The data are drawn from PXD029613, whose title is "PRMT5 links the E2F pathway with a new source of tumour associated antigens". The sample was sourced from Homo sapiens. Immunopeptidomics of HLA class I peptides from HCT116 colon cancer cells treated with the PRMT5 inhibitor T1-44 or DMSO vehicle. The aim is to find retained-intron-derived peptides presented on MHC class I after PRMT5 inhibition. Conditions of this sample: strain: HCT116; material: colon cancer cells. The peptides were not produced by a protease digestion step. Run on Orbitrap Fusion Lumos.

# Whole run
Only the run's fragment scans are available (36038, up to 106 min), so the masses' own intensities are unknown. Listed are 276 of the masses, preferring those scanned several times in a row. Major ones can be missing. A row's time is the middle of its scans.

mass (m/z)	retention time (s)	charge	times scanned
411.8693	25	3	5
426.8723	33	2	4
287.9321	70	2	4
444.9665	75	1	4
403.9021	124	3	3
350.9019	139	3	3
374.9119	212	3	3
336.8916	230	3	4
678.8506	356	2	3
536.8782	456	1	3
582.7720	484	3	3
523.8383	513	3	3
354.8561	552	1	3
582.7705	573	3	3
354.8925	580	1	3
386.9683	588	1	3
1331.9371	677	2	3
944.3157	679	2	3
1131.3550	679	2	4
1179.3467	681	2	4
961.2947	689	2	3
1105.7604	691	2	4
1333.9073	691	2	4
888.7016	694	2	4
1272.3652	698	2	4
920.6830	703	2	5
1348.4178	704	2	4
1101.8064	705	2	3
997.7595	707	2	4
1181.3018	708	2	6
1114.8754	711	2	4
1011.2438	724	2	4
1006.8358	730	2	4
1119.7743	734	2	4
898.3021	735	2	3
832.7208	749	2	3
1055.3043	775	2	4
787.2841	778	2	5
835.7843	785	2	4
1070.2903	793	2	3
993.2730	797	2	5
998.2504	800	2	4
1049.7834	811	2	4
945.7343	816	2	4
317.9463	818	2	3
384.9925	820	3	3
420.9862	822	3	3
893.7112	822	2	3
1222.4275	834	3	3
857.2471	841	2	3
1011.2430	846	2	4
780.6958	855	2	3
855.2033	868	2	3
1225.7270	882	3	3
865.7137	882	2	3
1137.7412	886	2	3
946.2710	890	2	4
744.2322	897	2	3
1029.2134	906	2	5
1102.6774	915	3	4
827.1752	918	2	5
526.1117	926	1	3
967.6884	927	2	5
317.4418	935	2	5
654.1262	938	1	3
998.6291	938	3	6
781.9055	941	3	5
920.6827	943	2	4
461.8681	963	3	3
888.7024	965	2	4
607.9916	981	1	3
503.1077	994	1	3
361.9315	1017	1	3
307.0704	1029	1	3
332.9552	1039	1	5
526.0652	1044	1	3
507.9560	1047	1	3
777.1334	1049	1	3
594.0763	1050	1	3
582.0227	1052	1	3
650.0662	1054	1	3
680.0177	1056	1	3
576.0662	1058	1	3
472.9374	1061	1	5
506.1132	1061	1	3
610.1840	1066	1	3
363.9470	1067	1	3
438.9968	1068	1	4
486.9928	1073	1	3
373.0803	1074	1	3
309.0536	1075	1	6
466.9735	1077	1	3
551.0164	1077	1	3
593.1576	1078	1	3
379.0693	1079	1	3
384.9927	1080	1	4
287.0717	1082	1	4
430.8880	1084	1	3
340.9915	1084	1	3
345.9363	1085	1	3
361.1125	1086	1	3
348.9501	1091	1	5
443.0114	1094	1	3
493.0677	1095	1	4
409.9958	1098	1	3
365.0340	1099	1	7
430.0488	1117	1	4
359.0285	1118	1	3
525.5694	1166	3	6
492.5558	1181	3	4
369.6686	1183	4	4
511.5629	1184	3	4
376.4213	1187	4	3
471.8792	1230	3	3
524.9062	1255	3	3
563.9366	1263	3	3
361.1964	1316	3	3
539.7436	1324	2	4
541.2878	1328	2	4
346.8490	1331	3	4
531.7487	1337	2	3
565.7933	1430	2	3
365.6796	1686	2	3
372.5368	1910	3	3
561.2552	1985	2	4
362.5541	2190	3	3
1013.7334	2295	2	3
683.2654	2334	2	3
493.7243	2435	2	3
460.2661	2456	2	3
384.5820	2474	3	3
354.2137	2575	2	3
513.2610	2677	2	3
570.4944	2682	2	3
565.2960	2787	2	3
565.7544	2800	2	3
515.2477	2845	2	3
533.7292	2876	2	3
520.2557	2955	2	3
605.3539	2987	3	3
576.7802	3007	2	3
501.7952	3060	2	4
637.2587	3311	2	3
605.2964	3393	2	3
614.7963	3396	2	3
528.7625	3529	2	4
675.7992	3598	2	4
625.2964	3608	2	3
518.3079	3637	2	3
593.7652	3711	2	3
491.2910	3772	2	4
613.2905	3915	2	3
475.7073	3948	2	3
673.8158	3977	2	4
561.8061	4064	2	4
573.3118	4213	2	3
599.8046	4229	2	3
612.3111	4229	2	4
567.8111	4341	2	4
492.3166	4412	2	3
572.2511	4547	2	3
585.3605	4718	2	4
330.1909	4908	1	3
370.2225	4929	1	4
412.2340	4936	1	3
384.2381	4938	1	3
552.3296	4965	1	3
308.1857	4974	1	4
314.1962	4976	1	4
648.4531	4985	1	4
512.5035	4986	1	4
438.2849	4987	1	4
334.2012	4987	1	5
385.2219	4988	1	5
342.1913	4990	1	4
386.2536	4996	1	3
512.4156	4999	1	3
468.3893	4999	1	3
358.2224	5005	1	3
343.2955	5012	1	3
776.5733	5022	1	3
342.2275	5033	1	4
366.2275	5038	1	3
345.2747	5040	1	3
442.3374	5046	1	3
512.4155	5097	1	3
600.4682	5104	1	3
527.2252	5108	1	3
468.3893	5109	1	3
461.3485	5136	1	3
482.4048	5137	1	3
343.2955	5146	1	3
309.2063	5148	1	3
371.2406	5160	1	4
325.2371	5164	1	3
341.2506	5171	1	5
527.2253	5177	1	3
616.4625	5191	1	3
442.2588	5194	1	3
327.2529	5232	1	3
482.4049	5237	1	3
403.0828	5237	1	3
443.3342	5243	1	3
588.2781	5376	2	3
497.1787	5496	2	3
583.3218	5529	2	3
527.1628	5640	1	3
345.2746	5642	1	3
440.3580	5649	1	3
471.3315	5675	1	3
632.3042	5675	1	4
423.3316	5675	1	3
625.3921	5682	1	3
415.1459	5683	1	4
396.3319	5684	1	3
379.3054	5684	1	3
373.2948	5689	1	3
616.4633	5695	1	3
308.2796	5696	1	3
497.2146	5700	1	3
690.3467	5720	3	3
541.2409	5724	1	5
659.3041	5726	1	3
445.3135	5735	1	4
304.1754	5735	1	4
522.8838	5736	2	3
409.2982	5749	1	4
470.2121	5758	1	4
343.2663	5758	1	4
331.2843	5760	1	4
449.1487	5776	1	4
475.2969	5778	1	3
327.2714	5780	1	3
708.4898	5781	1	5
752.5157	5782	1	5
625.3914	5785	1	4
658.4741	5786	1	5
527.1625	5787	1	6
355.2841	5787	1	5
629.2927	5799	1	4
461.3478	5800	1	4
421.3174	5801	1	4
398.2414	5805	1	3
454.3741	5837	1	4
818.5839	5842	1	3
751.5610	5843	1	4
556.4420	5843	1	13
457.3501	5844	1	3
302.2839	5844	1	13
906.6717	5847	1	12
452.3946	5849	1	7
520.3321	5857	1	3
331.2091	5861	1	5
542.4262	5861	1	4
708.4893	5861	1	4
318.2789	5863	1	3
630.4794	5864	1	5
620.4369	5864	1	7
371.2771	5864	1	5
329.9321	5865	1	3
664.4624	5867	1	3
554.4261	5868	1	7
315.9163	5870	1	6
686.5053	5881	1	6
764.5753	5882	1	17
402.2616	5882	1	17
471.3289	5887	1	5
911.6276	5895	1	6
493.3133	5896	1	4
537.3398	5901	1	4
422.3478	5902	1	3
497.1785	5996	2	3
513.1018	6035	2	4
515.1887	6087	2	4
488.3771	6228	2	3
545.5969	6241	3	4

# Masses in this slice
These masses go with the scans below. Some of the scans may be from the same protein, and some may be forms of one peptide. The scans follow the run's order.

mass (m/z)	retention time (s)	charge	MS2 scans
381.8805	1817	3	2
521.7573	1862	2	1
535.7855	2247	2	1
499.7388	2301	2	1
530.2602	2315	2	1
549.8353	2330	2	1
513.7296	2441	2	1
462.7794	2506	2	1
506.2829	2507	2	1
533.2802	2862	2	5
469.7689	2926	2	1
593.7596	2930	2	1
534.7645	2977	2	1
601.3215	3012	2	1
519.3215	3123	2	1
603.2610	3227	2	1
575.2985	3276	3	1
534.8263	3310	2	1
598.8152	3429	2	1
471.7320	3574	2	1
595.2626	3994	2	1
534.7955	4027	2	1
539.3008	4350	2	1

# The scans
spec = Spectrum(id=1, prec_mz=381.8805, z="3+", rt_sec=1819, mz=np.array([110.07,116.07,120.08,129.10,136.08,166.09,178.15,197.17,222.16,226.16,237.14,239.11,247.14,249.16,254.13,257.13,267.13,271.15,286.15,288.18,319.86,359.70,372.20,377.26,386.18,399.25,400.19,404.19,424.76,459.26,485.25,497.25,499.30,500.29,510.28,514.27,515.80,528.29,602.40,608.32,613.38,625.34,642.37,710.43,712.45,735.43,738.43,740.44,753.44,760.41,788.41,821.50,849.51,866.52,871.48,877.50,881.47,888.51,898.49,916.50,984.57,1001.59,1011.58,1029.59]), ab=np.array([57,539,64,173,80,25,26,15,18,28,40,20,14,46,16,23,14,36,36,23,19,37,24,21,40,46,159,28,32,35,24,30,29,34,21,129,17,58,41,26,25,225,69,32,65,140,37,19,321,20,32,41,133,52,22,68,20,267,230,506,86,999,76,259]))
Ions assigned: 166.09: y1 +F; 267.13: y2 +T; 404.19: y3 +H; 271.15: b2 +RN; 399.25: b3 +K; 528.29: b4 +E; 740.44: b6 +IV; 877.50: b7 +H; 386.18: y3-H2O; 485.25: y4-H2O; 254.13: b2-NH3; 510.28: b4-H2O; 500.29: a4; 712.45: a6; 849.51: a7; 110.07: immonium H; 120.08: immonium F
Matches:
#1 RNKEIVHTF, 0.90
Source protein: WD repeat-containing protein 36 (WDR36, Q8NI36)

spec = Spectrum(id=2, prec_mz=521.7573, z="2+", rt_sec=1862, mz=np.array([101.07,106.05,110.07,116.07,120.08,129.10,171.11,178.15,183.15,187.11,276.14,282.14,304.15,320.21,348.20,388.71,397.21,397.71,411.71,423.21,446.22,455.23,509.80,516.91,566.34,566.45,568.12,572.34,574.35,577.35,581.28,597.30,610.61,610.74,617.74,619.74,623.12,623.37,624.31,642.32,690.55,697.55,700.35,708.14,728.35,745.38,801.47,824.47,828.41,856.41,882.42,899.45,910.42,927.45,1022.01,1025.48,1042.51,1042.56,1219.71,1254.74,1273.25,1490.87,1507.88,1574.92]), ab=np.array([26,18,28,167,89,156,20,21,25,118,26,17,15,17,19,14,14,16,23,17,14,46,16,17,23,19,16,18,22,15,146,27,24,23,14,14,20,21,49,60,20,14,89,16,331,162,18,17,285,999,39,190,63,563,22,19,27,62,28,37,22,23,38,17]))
Ions assigned: 116.07: y1 +P; 187.11: y2 +A; 423.21: b3 +REH; 581.28: b5 +SA; 728.35: b6 +F; 856.41: b7 +Q; 927.45: b8 +A; 282.14: b5-H2O^2; 910.42: b8-NH3; 455.23: b8-H2O^2; 700.35: a6; 828.41: a7; 899.45: a8; 1042.51: precursor; 276.14: internal FQ; 101.07: immonium Q; 110.07: immonium H; 120.08: immonium F
Matches:
#1 REHSAFQAP, 0.99
Source protein: Translocating chain-associated membrane protein 1 (TRAM1, Q15629)

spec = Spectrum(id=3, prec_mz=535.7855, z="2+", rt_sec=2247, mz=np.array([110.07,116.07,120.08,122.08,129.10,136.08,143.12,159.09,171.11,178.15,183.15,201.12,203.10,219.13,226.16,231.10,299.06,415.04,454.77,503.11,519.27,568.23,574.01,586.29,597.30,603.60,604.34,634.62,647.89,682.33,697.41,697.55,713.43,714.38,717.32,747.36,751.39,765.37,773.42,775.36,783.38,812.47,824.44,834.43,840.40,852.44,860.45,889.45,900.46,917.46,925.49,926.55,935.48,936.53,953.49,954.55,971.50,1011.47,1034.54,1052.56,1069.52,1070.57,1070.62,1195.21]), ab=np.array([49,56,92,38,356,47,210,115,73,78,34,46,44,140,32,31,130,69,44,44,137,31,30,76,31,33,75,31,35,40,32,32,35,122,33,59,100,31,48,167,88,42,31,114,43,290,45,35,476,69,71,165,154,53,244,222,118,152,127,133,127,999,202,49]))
Ions assigned: 219.13: y2 +TV; 586.29: y5 +HET; 714.38: y6 +K; 900.46: y7 +W; 171.11: b2 +GL; 751.39: b6; 852.44: b7 +T; 953.49: b8 +T; 201.12: y2-H2O; 604.34: b5-H2O; 834.43: b7-H2O; 935.48: b8-H2O; 143.12: a2; 824.44: a7; 925.49: a8; 1070.57: precursor; 110.07: immonium H; 159.09: immonium W
Matches:
#1 GLWKHETTV, 0.90
#2 VANRYFTTV, 0.05
Different peptides fit this precursor.
Source protein: Adhesion G protein-coupled receptor A3 (ADGRA3, Q8IWK6)

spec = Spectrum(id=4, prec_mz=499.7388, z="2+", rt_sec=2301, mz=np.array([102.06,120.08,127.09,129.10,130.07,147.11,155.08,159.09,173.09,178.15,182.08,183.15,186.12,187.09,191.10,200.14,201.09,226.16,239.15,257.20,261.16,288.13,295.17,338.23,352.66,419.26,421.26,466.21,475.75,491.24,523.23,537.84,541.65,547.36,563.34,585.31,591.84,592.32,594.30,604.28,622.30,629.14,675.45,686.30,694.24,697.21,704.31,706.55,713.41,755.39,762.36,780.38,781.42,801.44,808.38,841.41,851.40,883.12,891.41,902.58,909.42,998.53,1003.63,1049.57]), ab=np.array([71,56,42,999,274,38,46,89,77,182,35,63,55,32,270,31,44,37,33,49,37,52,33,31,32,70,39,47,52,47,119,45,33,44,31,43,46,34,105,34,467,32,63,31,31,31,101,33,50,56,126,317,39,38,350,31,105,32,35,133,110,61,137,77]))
Ions assigned: 191.10: y2 +TA; 201.09: b2 +AE; 466.21: b4 +QH; 523.23: b5 +G; 622.30: b6 +V; 808.38: b7 +W; 909.42: b8 +T; 780.38: y7-H2O; 604.28: b6-H2O; 891.41: b8-H2O; 173.09: a2; 594.30: a6; 102.06: immonium E; 159.09: immonium W
Matches:
#1 AEQHGVWTA, 0.99
Source protein: Cadherin EGF LAG seven-pass G-type receptor 3 (CELSR3, Q9NYQ7)

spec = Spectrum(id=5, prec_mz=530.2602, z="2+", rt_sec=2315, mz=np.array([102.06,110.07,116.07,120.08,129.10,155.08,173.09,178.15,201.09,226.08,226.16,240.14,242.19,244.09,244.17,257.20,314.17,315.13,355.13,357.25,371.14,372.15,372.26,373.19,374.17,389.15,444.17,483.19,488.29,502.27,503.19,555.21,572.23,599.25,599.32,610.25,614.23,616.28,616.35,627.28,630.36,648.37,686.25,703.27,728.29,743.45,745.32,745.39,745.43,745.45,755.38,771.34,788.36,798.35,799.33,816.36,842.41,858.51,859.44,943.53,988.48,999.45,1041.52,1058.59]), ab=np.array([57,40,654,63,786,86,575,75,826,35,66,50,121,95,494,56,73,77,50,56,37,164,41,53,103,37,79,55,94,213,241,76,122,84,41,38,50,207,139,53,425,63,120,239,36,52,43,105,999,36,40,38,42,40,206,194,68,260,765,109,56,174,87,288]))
Ions assigned: 116.07: y1 +P; 244.17: y2 +K; 357.25: y3 +L; 488.29: y4 +M; 616.35: y5 +Q; 745.39: y6 +E; 859.44: y7 +N; 988.48: y8 +E; 201.09: b2 +AE; 315.13: b3 +N; 444.17: b4 +E; 572.23: b5 +Q; 703.27: b6 +M; 816.36: b7 +L; 226.16: y2-H2O; 599.32: y5-NH3; 842.41: y7-NH3; 555.21: b5-NH3; 686.25: b6-NH3; 798.35: b7-H2O; 799.33: b7-NH3; 173.09: a2; 788.36: a7; 226.08: internal EN-H2O; 242.19: internal LK; 244.09: internal EN; 371.14: internal EQM-H2O; 372.15: internal NEQ; 373.19: internal QML; 389.15: internal EQM; 503.19: internal NEQM; 102.06: immonium E
Matches:
#1 AENEQMLKP, 0.99
Source protein: Transformation/transcription domain-associated protein (TRRAP, Q9Y4A5)

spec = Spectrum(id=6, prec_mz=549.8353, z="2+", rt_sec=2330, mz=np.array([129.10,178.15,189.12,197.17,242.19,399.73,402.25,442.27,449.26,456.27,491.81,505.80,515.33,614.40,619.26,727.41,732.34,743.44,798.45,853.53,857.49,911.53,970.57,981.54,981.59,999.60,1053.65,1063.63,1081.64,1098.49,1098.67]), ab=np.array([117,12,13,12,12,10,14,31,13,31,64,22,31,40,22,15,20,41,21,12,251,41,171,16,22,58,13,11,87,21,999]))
Ions assigned: 402.25: y3 +RQV; 515.33: y4 +I; 614.40: y5 +V; 743.44: y6 +E; 857.49: y7 +N; 970.57: y8 +L; 242.19: b2 +KL; 853.53: b7; 981.59: b8 +Q; 1098.67: precursor
Matches:
#1 KLNEVIRQV, 0.99
Source protein: S-adenosylhomocysteine hydrolase-like protein 1 (AHCYL1, O43865) (or a close relative)

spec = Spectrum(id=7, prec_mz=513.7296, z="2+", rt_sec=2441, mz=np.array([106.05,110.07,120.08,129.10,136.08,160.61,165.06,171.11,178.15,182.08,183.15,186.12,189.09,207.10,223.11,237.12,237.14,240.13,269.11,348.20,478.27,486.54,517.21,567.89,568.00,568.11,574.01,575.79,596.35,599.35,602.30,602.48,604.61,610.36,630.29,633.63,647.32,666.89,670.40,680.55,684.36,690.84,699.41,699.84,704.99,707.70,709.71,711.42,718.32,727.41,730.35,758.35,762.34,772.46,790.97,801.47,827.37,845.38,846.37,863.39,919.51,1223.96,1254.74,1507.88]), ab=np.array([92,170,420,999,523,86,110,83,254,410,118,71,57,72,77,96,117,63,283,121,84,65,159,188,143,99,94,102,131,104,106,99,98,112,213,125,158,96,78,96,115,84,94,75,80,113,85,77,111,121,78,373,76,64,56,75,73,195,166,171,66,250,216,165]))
Ions assigned: 182.08: y1 +Y; 269.11: y2 +S; 647.32: y5 +HLQ; 762.34: y6 +D; 863.39: y7 +T; 517.21: b4; 630.29: b5 +L; 758.35: b6 +Q; 845.38: b7 +S; 846.37: y7-NH3; 827.37: b7-H2O; 237.12: a2; 602.30: a5; 110.07: immonium H; 136.08: immonium Y
Matches:
#1 YTDHLQSY, 0.99
Source protein: Exocyst complex component 1 (EXOC1, Q9NV70)

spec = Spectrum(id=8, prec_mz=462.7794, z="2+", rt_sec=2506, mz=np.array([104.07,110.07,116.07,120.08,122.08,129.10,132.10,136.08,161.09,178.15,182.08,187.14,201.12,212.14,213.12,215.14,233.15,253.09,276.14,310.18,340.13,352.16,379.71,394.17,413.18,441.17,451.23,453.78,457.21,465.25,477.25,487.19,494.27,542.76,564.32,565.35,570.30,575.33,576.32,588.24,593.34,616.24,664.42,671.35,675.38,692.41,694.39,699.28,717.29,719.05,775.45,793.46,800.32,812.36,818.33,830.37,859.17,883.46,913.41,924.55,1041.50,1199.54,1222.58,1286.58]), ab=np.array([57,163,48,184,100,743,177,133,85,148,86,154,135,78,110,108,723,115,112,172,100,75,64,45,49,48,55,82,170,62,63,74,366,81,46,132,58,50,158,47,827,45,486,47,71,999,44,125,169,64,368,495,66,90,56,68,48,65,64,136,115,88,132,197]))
Ions assigned: 132.10: y1 +I; 233.15: y2 +T; 494.27: b4; 593.34: b5 +V; 692.41: b6 +V; 793.46: b7 +T; 215.14: y2-H2O; 477.25: b4-NH3; 575.33: b5-H2O; 576.32: b5-NH3; 675.38: b6-NH3; 775.45: b7-H2O; 565.35: a5; 664.42: a6; 453.78: precursor-H2O^2; 924.55: precursor; 201.12: internal VT; 253.09: internal DH; 352.16: internal DHV; 451.23: internal DHVV; 465.25: internal LDHV; 110.07: immonium H
Matches:
#1 KLDHVVTI, 0.70
#2 KHLDVVTL, 0.30
Different peptides fit this precursor.
Source protein: Protein arginine N-methyltransferase 1 (PRMT1, Q99873), if the peptide is right
Probable co-eluting peptide: TSDHFETIM(ox)KY, 3+, precursor 463.21. Ions: 182.08: y1; 310.18: y2; 441.17: b4; 457.21: y3; 570.30: y4; 588.24: b5; 671.35: y5; 717.29: b6; 818.33: b7; 1199.54: y9; 1286.58: y10

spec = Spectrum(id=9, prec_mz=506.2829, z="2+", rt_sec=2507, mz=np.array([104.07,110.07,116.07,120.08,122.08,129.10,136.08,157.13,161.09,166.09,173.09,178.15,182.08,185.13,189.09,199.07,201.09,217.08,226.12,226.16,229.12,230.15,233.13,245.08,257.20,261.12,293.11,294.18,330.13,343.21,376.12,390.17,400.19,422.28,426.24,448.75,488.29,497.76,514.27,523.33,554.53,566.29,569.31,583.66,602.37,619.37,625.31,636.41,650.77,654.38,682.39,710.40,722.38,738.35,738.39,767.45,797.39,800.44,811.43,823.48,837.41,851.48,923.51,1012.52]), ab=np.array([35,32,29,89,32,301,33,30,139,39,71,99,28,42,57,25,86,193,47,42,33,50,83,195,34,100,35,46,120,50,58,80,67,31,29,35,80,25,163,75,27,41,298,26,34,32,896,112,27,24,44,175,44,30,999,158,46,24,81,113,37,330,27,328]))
Ions assigned: no ion series assigned
Matches: not identified

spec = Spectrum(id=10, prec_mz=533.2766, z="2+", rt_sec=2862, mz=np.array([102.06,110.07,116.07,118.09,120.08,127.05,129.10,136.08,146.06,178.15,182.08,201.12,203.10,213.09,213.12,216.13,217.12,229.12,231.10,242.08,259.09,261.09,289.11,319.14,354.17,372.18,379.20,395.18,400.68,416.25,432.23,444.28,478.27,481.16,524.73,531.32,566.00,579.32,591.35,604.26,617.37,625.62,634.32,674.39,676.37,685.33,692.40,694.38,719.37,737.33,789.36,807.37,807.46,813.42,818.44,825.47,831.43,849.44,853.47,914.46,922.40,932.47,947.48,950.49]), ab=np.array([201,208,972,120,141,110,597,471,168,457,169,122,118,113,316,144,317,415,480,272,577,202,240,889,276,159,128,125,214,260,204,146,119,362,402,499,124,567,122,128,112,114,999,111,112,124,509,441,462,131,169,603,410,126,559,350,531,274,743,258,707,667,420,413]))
Ions assigned: 116.07: y1 +P; 217.12: y2 +T; 444.28: y4 +KV; 531.32: y5 +S; 694.38: y6 +Y; 807.46: y7 +L; 259.09: b2 +EE; 372.18: b3 +L; 849.44: b7; 950.49: b8 +T; 676.37: y6-H2O; 354.17: b3-H2O; 604.26: b5-H2O; 831.43: b7-H2O; 932.47: b8-H2O; 102.06: a1; 231.10: a2; 379.20: internal YSK; 416.25: internal SKVT; 478.27: internal YSKV; 136.08: immonium Y
Matches:
#1 EELYSKVTP, 0.99
Source protein: Ubiquitin-associated and SH3 domain-containing protein B (UBASH3B, Q8TF42)

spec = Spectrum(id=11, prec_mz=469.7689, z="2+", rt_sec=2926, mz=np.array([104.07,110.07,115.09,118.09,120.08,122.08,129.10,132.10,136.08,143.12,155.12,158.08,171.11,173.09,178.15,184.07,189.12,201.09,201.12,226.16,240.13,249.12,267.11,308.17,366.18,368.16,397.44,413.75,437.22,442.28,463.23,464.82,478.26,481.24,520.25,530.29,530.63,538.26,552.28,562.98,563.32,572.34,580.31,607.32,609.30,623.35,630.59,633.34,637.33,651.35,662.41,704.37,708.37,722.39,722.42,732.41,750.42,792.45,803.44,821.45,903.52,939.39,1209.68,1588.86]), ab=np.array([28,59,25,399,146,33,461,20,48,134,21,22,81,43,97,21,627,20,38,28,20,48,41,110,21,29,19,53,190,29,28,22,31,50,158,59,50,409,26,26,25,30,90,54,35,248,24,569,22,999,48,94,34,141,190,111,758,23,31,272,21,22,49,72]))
Ions assigned: 118.09: y1 +V; 189.12: y2 +A; 171.11: b2 +AV; 308.17: b3 +H; 437.22: b4 +E; 538.26: b5 +T; 651.35: b6 +L; 750.42: b7 +V; 821.45: b8 +A; 520.25: b5-H2O; 633.34: b6-H2O; 732.41: b7-H2O; 803.44: b8-H2O; 143.12: a2; 623.35: a6; 722.42: a7; 267.11: internal HE; 366.18: internal VHE; 368.16: internal HET; 481.24: internal HETL; 110.07: immonium H
Matches:
#1 AVHETLVAV, 0.99
Source protein: Zinc transporter ZIP3 (SLC39A3, Q9BRY0)

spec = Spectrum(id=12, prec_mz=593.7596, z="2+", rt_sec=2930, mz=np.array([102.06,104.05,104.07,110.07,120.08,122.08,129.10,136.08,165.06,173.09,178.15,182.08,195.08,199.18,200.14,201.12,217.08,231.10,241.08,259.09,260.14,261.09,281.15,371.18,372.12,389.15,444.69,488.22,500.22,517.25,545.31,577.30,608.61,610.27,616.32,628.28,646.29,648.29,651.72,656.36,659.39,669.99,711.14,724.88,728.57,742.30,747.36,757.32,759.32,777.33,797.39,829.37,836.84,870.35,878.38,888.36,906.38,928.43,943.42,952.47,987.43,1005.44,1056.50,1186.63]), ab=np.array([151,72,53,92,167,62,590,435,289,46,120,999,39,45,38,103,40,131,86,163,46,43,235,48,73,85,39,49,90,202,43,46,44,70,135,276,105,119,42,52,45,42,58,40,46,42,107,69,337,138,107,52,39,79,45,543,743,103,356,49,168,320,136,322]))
Ions assigned: 182.08: y1 +Y; 281.15: y2 +V; 797.39: y6; 928.43: y7 +M; 259.09: b2 +EE; 646.29: b5 +MKQ; 777.33: b6 +M; 906.38: b7 +E; 1005.44: b8 +V; 241.08: b2-H2O; 372.12: b3-H2O; 500.22: b4-H2O; 628.28: b5-H2O; 759.32: b6-H2O; 888.36: b7-H2O; 444.69: b7-H2O^2; 987.43: b8-H2O; 102.06: a1; 231.10: a2; 878.38: a7; 260.14: internal MK; 261.09: internal EM; 389.15: internal QME; 488.22: internal QMEV; 517.25: internal EMKQ; 104.05: immonium M; 136.08: immonium Y
Matches:
#1 EEMKQMEVY, 0.99
Source protein: ELKS/Rab6-interacting/CAST family member 1 (ERC1, Q8IUD2)

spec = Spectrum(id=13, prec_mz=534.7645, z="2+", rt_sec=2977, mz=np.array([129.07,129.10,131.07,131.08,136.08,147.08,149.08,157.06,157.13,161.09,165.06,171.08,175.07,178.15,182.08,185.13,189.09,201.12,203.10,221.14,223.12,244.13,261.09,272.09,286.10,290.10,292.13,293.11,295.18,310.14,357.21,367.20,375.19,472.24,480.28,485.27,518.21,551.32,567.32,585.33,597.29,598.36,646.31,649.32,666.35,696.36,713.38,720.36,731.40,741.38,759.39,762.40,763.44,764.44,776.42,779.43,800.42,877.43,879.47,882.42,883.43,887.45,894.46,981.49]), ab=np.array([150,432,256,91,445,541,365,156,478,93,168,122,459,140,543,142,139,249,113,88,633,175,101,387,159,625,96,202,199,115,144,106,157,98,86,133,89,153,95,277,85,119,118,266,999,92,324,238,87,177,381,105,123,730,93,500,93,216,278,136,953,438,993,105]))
Ions assigned: 182.08: y1 +Y; 310.14: y2 +Q; 551.32: y4 +KL; 666.35: y5 +D; 779.43: y6 +I; 894.46: y7 +D; 981.49: y8 +S; 175.07: b2 +SS; 290.10: b3 +D; 518.21: b5 +ID; 646.31: b6 +K; 759.39: b7 +L; 887.45: b8 +Q; 292.13: y2-H2O; 293.11: y2-NH3; 649.32: y5-NH3; 762.40: y6-NH3; 877.43: y7-NH3; 157.06: b2-H2O; 272.09: b3-H2O; 741.38: b7-H2O; 147.08: a2; 731.40: a7; 244.13: internal DK; 357.21: internal IDK; 472.24: internal DIDK; 485.27: internal DKLQ; 136.08: immonium Y
Matches:
#1 SSDIDKLQY, 0.99
Source protein: Protocadherin Fat 1 (FAT1, Q14517)

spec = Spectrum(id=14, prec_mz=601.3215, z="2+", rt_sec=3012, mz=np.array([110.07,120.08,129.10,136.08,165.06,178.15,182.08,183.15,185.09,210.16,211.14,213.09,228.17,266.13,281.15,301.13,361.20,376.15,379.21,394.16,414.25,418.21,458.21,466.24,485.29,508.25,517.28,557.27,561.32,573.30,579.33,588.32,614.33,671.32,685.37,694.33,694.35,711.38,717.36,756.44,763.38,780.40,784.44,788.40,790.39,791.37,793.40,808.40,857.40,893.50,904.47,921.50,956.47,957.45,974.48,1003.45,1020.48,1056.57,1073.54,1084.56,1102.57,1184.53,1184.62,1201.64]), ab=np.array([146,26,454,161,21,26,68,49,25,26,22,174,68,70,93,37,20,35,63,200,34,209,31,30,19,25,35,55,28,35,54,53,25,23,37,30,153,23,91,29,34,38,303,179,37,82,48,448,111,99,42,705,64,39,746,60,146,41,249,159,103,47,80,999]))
Ions assigned: 281.15: y2 +YV; 418.21: y3 +H; 517.28: y4 +V; 588.32: y5 +A; 717.36: y6 +E; 788.40: y7 +A; 974.48: y8 +W; 1073.54: y9 +V; 228.17: b2 +KV; 414.25: b3 +W; 485.29: b4 +A; 614.33: b5 +E; 685.37: b6 +A; 784.44: b7 +V; 921.50: b8 +H; 1084.56: b9 +Y; 956.47: y8-H2O; 210.16: b2-H2O; 211.14: b2-NH3; 904.47: b8-NH3; 756.44: a7; 893.50: a8; 1056.57: a9; 1201.64: precursor; 301.13: internal HY; 458.21: internal WAEA; 110.07: immonium H; 136.08: immonium Y
Matches:
#1 KVWAEAVHYV, 0.99
Source protein: Inhibitor of nuclear factor kappa-B kinase subunit alpha (CHUK, O15111)
Probable co-eluting peptide: HQISLDNPDY, 2+, precursor 601.28. Ions: 182.08: y1; 266.13: b2; 379.21: b3; 394.16: y3; 466.24: b4; 579.33: b5; 694.35: b6; 808.40: b7; 1020.48: b9

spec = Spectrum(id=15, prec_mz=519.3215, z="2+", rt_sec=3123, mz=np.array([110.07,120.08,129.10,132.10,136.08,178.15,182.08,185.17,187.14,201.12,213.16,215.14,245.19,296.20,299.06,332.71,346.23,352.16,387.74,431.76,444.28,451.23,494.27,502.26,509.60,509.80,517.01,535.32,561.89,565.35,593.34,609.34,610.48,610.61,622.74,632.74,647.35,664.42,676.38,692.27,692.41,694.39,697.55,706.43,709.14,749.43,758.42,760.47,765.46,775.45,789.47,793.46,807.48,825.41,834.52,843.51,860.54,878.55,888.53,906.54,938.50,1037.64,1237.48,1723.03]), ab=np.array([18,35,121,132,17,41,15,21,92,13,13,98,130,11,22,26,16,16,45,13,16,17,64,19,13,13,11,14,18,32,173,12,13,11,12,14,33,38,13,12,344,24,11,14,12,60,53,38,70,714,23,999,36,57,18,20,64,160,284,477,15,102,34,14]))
Ions assigned: 132.10: y1 +I; 245.19: y2 +I; 346.23: y3 +T; 494.27: b4; 593.34: b5 +V; 692.41: b6 +V; 793.46: b7 +T; 906.54: b8 +I; 775.45: b7-H2O; 888.53: b8-H2O; 565.35: a5; 664.42: a6; 765.46: a7; 878.55: a8; 1037.64: precursor; 187.14: internal TI-CO; 201.12: internal VT; 215.14: internal TI; 352.16: internal DHV; 451.23: internal DHVV; 110.07: immonium H
Matches:
#1 KLDHVVTII, 0.55
#2 TLQHIVTLL, 0.25
#3 KHLDVVTLL, 0.15
Different peptides fit this precursor.
Source protein: Protein arginine N-methyltransferase 1 (PRMT1, Q99873), if the peptide is right

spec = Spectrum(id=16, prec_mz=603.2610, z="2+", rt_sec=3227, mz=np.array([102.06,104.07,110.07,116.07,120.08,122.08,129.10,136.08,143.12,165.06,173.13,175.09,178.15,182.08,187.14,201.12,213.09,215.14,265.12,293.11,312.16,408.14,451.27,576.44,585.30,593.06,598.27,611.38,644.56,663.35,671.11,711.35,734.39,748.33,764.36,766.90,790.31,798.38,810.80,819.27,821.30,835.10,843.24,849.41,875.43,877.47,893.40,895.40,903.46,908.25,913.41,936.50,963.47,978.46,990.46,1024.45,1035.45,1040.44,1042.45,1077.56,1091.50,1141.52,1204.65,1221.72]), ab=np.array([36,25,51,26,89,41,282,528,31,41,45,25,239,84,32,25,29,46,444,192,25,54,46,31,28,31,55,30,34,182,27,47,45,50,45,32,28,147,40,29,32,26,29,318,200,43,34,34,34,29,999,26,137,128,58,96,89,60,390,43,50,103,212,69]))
Ions assigned: 598.27: y4; 711.35: y5 +L; 798.38: y6 +S; 913.41: y7 +D; 1042.45: y8 +E; 293.11: b2 +YE; 408.14: b3 +D; 764.36: b6 +SLR; 893.40: b7 +E; 1040.44: b8 +M(ox); 734.39: y6-CH4SO; 849.41: y7-CH4SO; 895.40: y7-H2O; 978.46: y8-CH4SO; 1024.45: y8-H2O; 265.12: a2; 173.13: internal SL-CO; 201.12: internal SL; 102.06: immonium E; 120.08: immonium F; 136.08: immonium Y
Matches:
#1 YEDSLREM(ox)F, 0.99
Source protein: Paired amphipathic helix protein Sin3a (SIN3A, Q96ST3)

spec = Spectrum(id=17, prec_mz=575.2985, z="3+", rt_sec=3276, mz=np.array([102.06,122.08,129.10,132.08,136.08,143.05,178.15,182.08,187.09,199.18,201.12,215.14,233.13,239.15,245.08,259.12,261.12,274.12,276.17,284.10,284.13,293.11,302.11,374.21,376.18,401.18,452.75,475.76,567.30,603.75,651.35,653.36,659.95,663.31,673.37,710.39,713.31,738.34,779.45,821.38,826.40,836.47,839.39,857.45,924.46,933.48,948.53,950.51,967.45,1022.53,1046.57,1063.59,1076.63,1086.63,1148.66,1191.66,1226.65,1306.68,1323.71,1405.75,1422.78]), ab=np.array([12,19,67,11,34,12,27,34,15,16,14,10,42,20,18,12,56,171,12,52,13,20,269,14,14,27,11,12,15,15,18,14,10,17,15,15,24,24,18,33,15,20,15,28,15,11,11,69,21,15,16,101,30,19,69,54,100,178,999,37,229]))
Ions assigned: 376.18: y3 +KDN; 651.35: y5 +FK; 779.45: y6 +K; 836.47: y7 +G; 950.51: y8 +N; 475.76: y8^2; 1063.59: y9 +I; 1226.65: y10 +Y; 1323.71: y11 +P; 1422.78: y12 +V; 302.11: b2 +DW; 401.18: b3 +V; 933.48: y8-NH3; 1046.57: y9-NH3; 1306.68: y11-NH3; 653.36: y11-H2O^2; 1405.75: y12-NH3; 284.10: b2-H2O; 274.12: a2; 233.13: internal PY-CO; 261.12: internal PY; 276.17: internal KF; 374.21: internal PYI; 673.37: internal PYINGK; 136.08: immonium Y
Matches:
#1 DWVPYINGKFKKDN, 0.99
Source protein: Cytochrome b-c1 complex subunit 10 (UQCR11, O14957)

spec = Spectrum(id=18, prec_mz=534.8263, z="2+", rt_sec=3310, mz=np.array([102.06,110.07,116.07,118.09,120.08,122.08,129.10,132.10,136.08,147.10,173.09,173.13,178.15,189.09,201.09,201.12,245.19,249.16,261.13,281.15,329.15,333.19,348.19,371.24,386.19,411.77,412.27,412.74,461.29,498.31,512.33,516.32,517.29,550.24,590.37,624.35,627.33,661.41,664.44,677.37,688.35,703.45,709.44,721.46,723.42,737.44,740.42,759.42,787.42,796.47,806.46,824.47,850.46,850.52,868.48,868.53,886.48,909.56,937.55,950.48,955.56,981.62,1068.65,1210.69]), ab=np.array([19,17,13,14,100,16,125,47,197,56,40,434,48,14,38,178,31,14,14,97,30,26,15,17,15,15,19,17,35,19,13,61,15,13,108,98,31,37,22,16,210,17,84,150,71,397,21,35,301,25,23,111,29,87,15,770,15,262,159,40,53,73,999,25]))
Ions assigned: 132.10: y1 +L; 245.19: y2 +I; 664.44: y5 +KKY; 721.46: y6 +G; 868.53: y7 +F; 981.62: y8 +L; 201.12: b2 +SL; 348.19: b3 +F; 661.41: b6 +GKK; 824.47: b7 +Y; 412.74: b7^2; 937.55: b8 +I; 806.46: b7-H2O; 173.13: a2; 796.47: a7; 909.56: a8; 1068.65: precursor; 333.19: internal FGK; 461.29: internal FGKK; 120.08: immonium F; 136.08: immonium Y
Matches:
#1 SLFGKKYIL, 0.99
Source protein: Four and a half LIM domains protein 2 (FHL2, Q14192)

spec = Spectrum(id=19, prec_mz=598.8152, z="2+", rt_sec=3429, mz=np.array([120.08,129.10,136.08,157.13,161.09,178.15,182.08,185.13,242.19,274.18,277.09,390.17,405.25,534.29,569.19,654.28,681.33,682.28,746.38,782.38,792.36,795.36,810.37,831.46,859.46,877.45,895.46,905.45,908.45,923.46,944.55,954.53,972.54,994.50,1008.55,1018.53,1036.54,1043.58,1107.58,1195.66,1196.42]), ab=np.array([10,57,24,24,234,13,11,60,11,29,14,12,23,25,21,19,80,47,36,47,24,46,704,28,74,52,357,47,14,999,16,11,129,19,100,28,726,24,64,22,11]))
Ions assigned: 161.09: y2 +AA; 274.18: y3 +L; 242.19: b2 +KL; 405.25: b3 +Y; 534.29: b4 +E; 681.33: b5 +M(ox); 810.37: b6 +E; 923.46: b7 +I; 1036.54: b8 +L; 1107.58: b9 +A; 746.38: b6-CH4SO; 792.36: b6-H2O; 859.46: b7-CH4SO; 905.45: b7-H2O; 972.54: b8-CH4SO; 1018.53: b8-H2O; 1043.58: b9-CH4SO; 782.38: a6; 895.46: a7; 1008.55: a8; 157.13: internal LA-CO; 185.13: internal LA; 277.09: internal EM(ox); 390.17: internal M(ox)EI; 569.19: internal YEM(ox)E; 136.08: immonium Y
Matches:
#1 KLYEM(ox)EILAA, 0.99
Source protein: Protocadherin Fat 1 (FAT1, Q14517)

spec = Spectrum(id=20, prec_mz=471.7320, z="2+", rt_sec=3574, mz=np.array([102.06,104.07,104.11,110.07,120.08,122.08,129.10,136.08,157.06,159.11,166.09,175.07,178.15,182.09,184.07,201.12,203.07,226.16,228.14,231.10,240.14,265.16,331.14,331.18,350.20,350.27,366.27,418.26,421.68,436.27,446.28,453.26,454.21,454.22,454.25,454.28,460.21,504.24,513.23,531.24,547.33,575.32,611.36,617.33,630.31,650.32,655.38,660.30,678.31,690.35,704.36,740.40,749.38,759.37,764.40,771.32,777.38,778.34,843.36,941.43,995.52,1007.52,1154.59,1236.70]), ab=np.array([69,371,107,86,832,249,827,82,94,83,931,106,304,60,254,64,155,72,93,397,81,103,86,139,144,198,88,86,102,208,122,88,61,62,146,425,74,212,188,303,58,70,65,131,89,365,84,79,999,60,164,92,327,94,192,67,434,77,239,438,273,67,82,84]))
Ions assigned: 166.09: y1 +F; 265.16: y2 +V; 611.36: y5 +KAF; 740.40: y6 +E; 203.07: b2 +SD; 460.21: b4 +EK; 531.24: b5 +A; 678.31: b6 +F; 777.38: b7 +V; 513.23: b5-H2O; 660.30: b6-H2O; 759.37: b7-H2O; 175.07: a2; 650.32: a6; 749.38: a7; 446.28: internal KAFV; 102.06: immonium E; 120.08: immonium F
Matches:
#1 SDEKAFVF, 0.99
Source protein: UPF0547 protein C16orf87 (C16orf87, Q6PH81)

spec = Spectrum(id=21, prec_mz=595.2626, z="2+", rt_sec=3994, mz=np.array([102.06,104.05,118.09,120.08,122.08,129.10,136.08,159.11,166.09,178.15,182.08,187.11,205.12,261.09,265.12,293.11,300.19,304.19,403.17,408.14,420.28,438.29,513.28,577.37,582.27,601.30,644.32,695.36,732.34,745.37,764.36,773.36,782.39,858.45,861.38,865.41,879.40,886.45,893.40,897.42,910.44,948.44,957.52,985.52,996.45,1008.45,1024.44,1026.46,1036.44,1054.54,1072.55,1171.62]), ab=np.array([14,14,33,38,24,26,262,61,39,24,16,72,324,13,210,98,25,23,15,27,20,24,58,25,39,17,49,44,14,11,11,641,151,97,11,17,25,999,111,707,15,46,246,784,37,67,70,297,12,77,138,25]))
Against scan 16, the neutral mass is about 16.00 Da lighter. Shared peaks include scan 16's b2, b3, b6 and b7. Moved by the same mass: scan 16's b8 to 1024.44, y4 to 582.27, y5 to 695.36, y6 to 782.39, y7 to 897.42.
Ions assigned: 166.09: y1 +F; 582.27: y4 +REM; 695.36: y5 +L; 782.39: y6 +S; 897.42: y7 +D; 1026.46: y8 +E; 293.11: b2 +YE; 408.14: b3 +D; 764.36: b6 +SLR; 893.40: b7 +E; 1024.44: b8 +M; 879.40: y7-H2O; 1008.45: y8-H2O; 265.12: a2; 865.41: a7; 996.45: a8; 102.06: immonium E; 104.05: immonium M; 120.08: immonium F; 136.08: immonium Y
Matches:
#1 YEDSLREMF, 0.99
Source protein: Paired amphipathic helix protein Sin3a (SIN3A, Q96ST3)
Probable co-eluting peptide: RQLDMELVSV, 2+, precursor 595.32. Ions: 118.09: y1; 205.12: y2; 304.19: y3; 513.28: b4; 644.32: b5; 773.36: b6; 886.45: b7; 985.52: b8; 1072.55: b9

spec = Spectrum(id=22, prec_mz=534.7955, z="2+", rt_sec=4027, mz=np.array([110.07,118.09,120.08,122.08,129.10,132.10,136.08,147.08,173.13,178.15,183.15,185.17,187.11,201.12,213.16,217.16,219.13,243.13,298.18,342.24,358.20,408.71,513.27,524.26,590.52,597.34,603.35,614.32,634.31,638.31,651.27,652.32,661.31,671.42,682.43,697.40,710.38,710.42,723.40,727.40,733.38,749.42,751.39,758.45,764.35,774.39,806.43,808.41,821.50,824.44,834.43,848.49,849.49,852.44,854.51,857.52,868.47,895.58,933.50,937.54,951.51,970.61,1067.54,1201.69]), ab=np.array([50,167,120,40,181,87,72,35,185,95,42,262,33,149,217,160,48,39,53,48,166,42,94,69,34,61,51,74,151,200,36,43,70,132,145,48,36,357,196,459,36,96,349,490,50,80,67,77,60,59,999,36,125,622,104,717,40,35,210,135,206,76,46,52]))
Ions assigned: 118.09: y1 +V; 217.16: y2 +V; 868.47: y7; 201.12: b2 +SL; 524.26: b4 +WH; 638.31: b5 +N; 751.39: b6 +I; 852.44: b7 +T; 951.51: b8 +V; 733.38: b6-H2O; 834.43: b7-H2O; 933.50: b8-H2O; 173.13: a2; 723.40: a6; 824.44: a7; 110.07: immonium H
Matches:
#1 SLWHNITVV, 0.99
Source protein: Neurobeachin-like protein 1 (NBEAL1, Q6ZS30)

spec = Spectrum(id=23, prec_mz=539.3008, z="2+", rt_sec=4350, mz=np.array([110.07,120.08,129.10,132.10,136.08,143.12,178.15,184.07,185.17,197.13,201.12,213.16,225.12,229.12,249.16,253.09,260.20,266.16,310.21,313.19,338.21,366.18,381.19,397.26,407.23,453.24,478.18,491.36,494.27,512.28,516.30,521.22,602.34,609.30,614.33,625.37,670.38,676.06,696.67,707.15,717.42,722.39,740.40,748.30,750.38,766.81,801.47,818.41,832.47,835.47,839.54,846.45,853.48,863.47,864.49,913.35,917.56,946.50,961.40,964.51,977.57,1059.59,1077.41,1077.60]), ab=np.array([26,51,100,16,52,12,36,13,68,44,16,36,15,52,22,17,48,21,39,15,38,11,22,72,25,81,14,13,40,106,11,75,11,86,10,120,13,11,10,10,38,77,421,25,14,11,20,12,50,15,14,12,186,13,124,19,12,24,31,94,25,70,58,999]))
Ions assigned: 132.10: y1 +L; 260.20: y2 +K; 397.26: y3 +H; 512.28: y4 +D; 625.37: y5 +L; 313.19: y5^2; 740.40: y6 +D; 853.48: y7 +I; 225.12: b2 +(pyro)-QL; 338.21: b3 +I; 453.24: b4 +D; 818.41: b7 +LDH; 946.50: b8 +K; 494.27: y4-H2O; 722.39: y6-H2O; 835.47: y7-H2O; 197.13: a2; 310.21: a3; 1077.60: precursor; 366.18: internal LDH; 381.19: internal DHK; 110.07: immonium H
Matches:
#1 (pyro)-QLIDLDHKL, 0.99
Source protein: Intraflagellar transport protein 46 homolog (IFT46, Q9NQC8)

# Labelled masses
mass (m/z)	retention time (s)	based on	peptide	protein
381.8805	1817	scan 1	RNKEIVHTF	WDR36
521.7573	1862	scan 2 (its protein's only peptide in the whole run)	REHSAFQAP	TRAM1 (rests on one peptide)
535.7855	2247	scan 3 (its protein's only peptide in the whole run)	GLWKHETTV	ADGRA3 (rests on one peptide)
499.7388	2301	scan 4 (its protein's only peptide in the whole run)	AEQHGVWTA	CELSR3 (rests on one peptide)
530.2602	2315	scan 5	AENEQMLKP	TRRAP
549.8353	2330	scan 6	KLNEVIRQV	AHCYL1 (or a close relative)
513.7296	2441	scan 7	YTDHLQSY	EXOC1
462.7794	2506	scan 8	KLDHVVTI (uncertain)	PRMT1, if the peptide is right
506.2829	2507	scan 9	not assigned	-
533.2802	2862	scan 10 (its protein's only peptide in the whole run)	EELYSKVTP	UBASH3B (rests on one peptide)
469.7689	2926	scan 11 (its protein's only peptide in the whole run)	AVHETLVAV	SLC39A3 (rests on one peptide)
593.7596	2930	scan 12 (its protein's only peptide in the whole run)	EEMKQMEVY	ERC1 (rests on one peptide)
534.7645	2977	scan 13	SSDIDKLQY	FAT1
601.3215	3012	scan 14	KVWAEAVHYV	CHUK
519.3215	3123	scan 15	KLDHVVTII (uncertain)	PRMT1, if the peptide is right
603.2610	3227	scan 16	YEDSLREM(ox)F	SIN3A
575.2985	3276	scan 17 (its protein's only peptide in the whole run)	DWVPYINGKFKKDN	UQCR11 (rests on one peptide)
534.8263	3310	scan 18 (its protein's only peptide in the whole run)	SLFGKKYIL	FHL2 (rests on one peptide)
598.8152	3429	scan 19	KLYEM(ox)EILAA	FAT1
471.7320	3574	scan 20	SDEKAFVF	C16orf87
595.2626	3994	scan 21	YEDSLREMF	SIN3A
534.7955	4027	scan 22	SLWHNITVV	NBEAL1
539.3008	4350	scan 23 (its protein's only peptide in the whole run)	(pyro)-QLIDLDHKL	IFT46 (rests on one peptide)

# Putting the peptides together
- Scans 13 and 19: 2 peptides of Protocadherin Fat 1 (FAT1, Q14517). These scans cover residues 216-225 and 2419-2427 of its 4588 residues.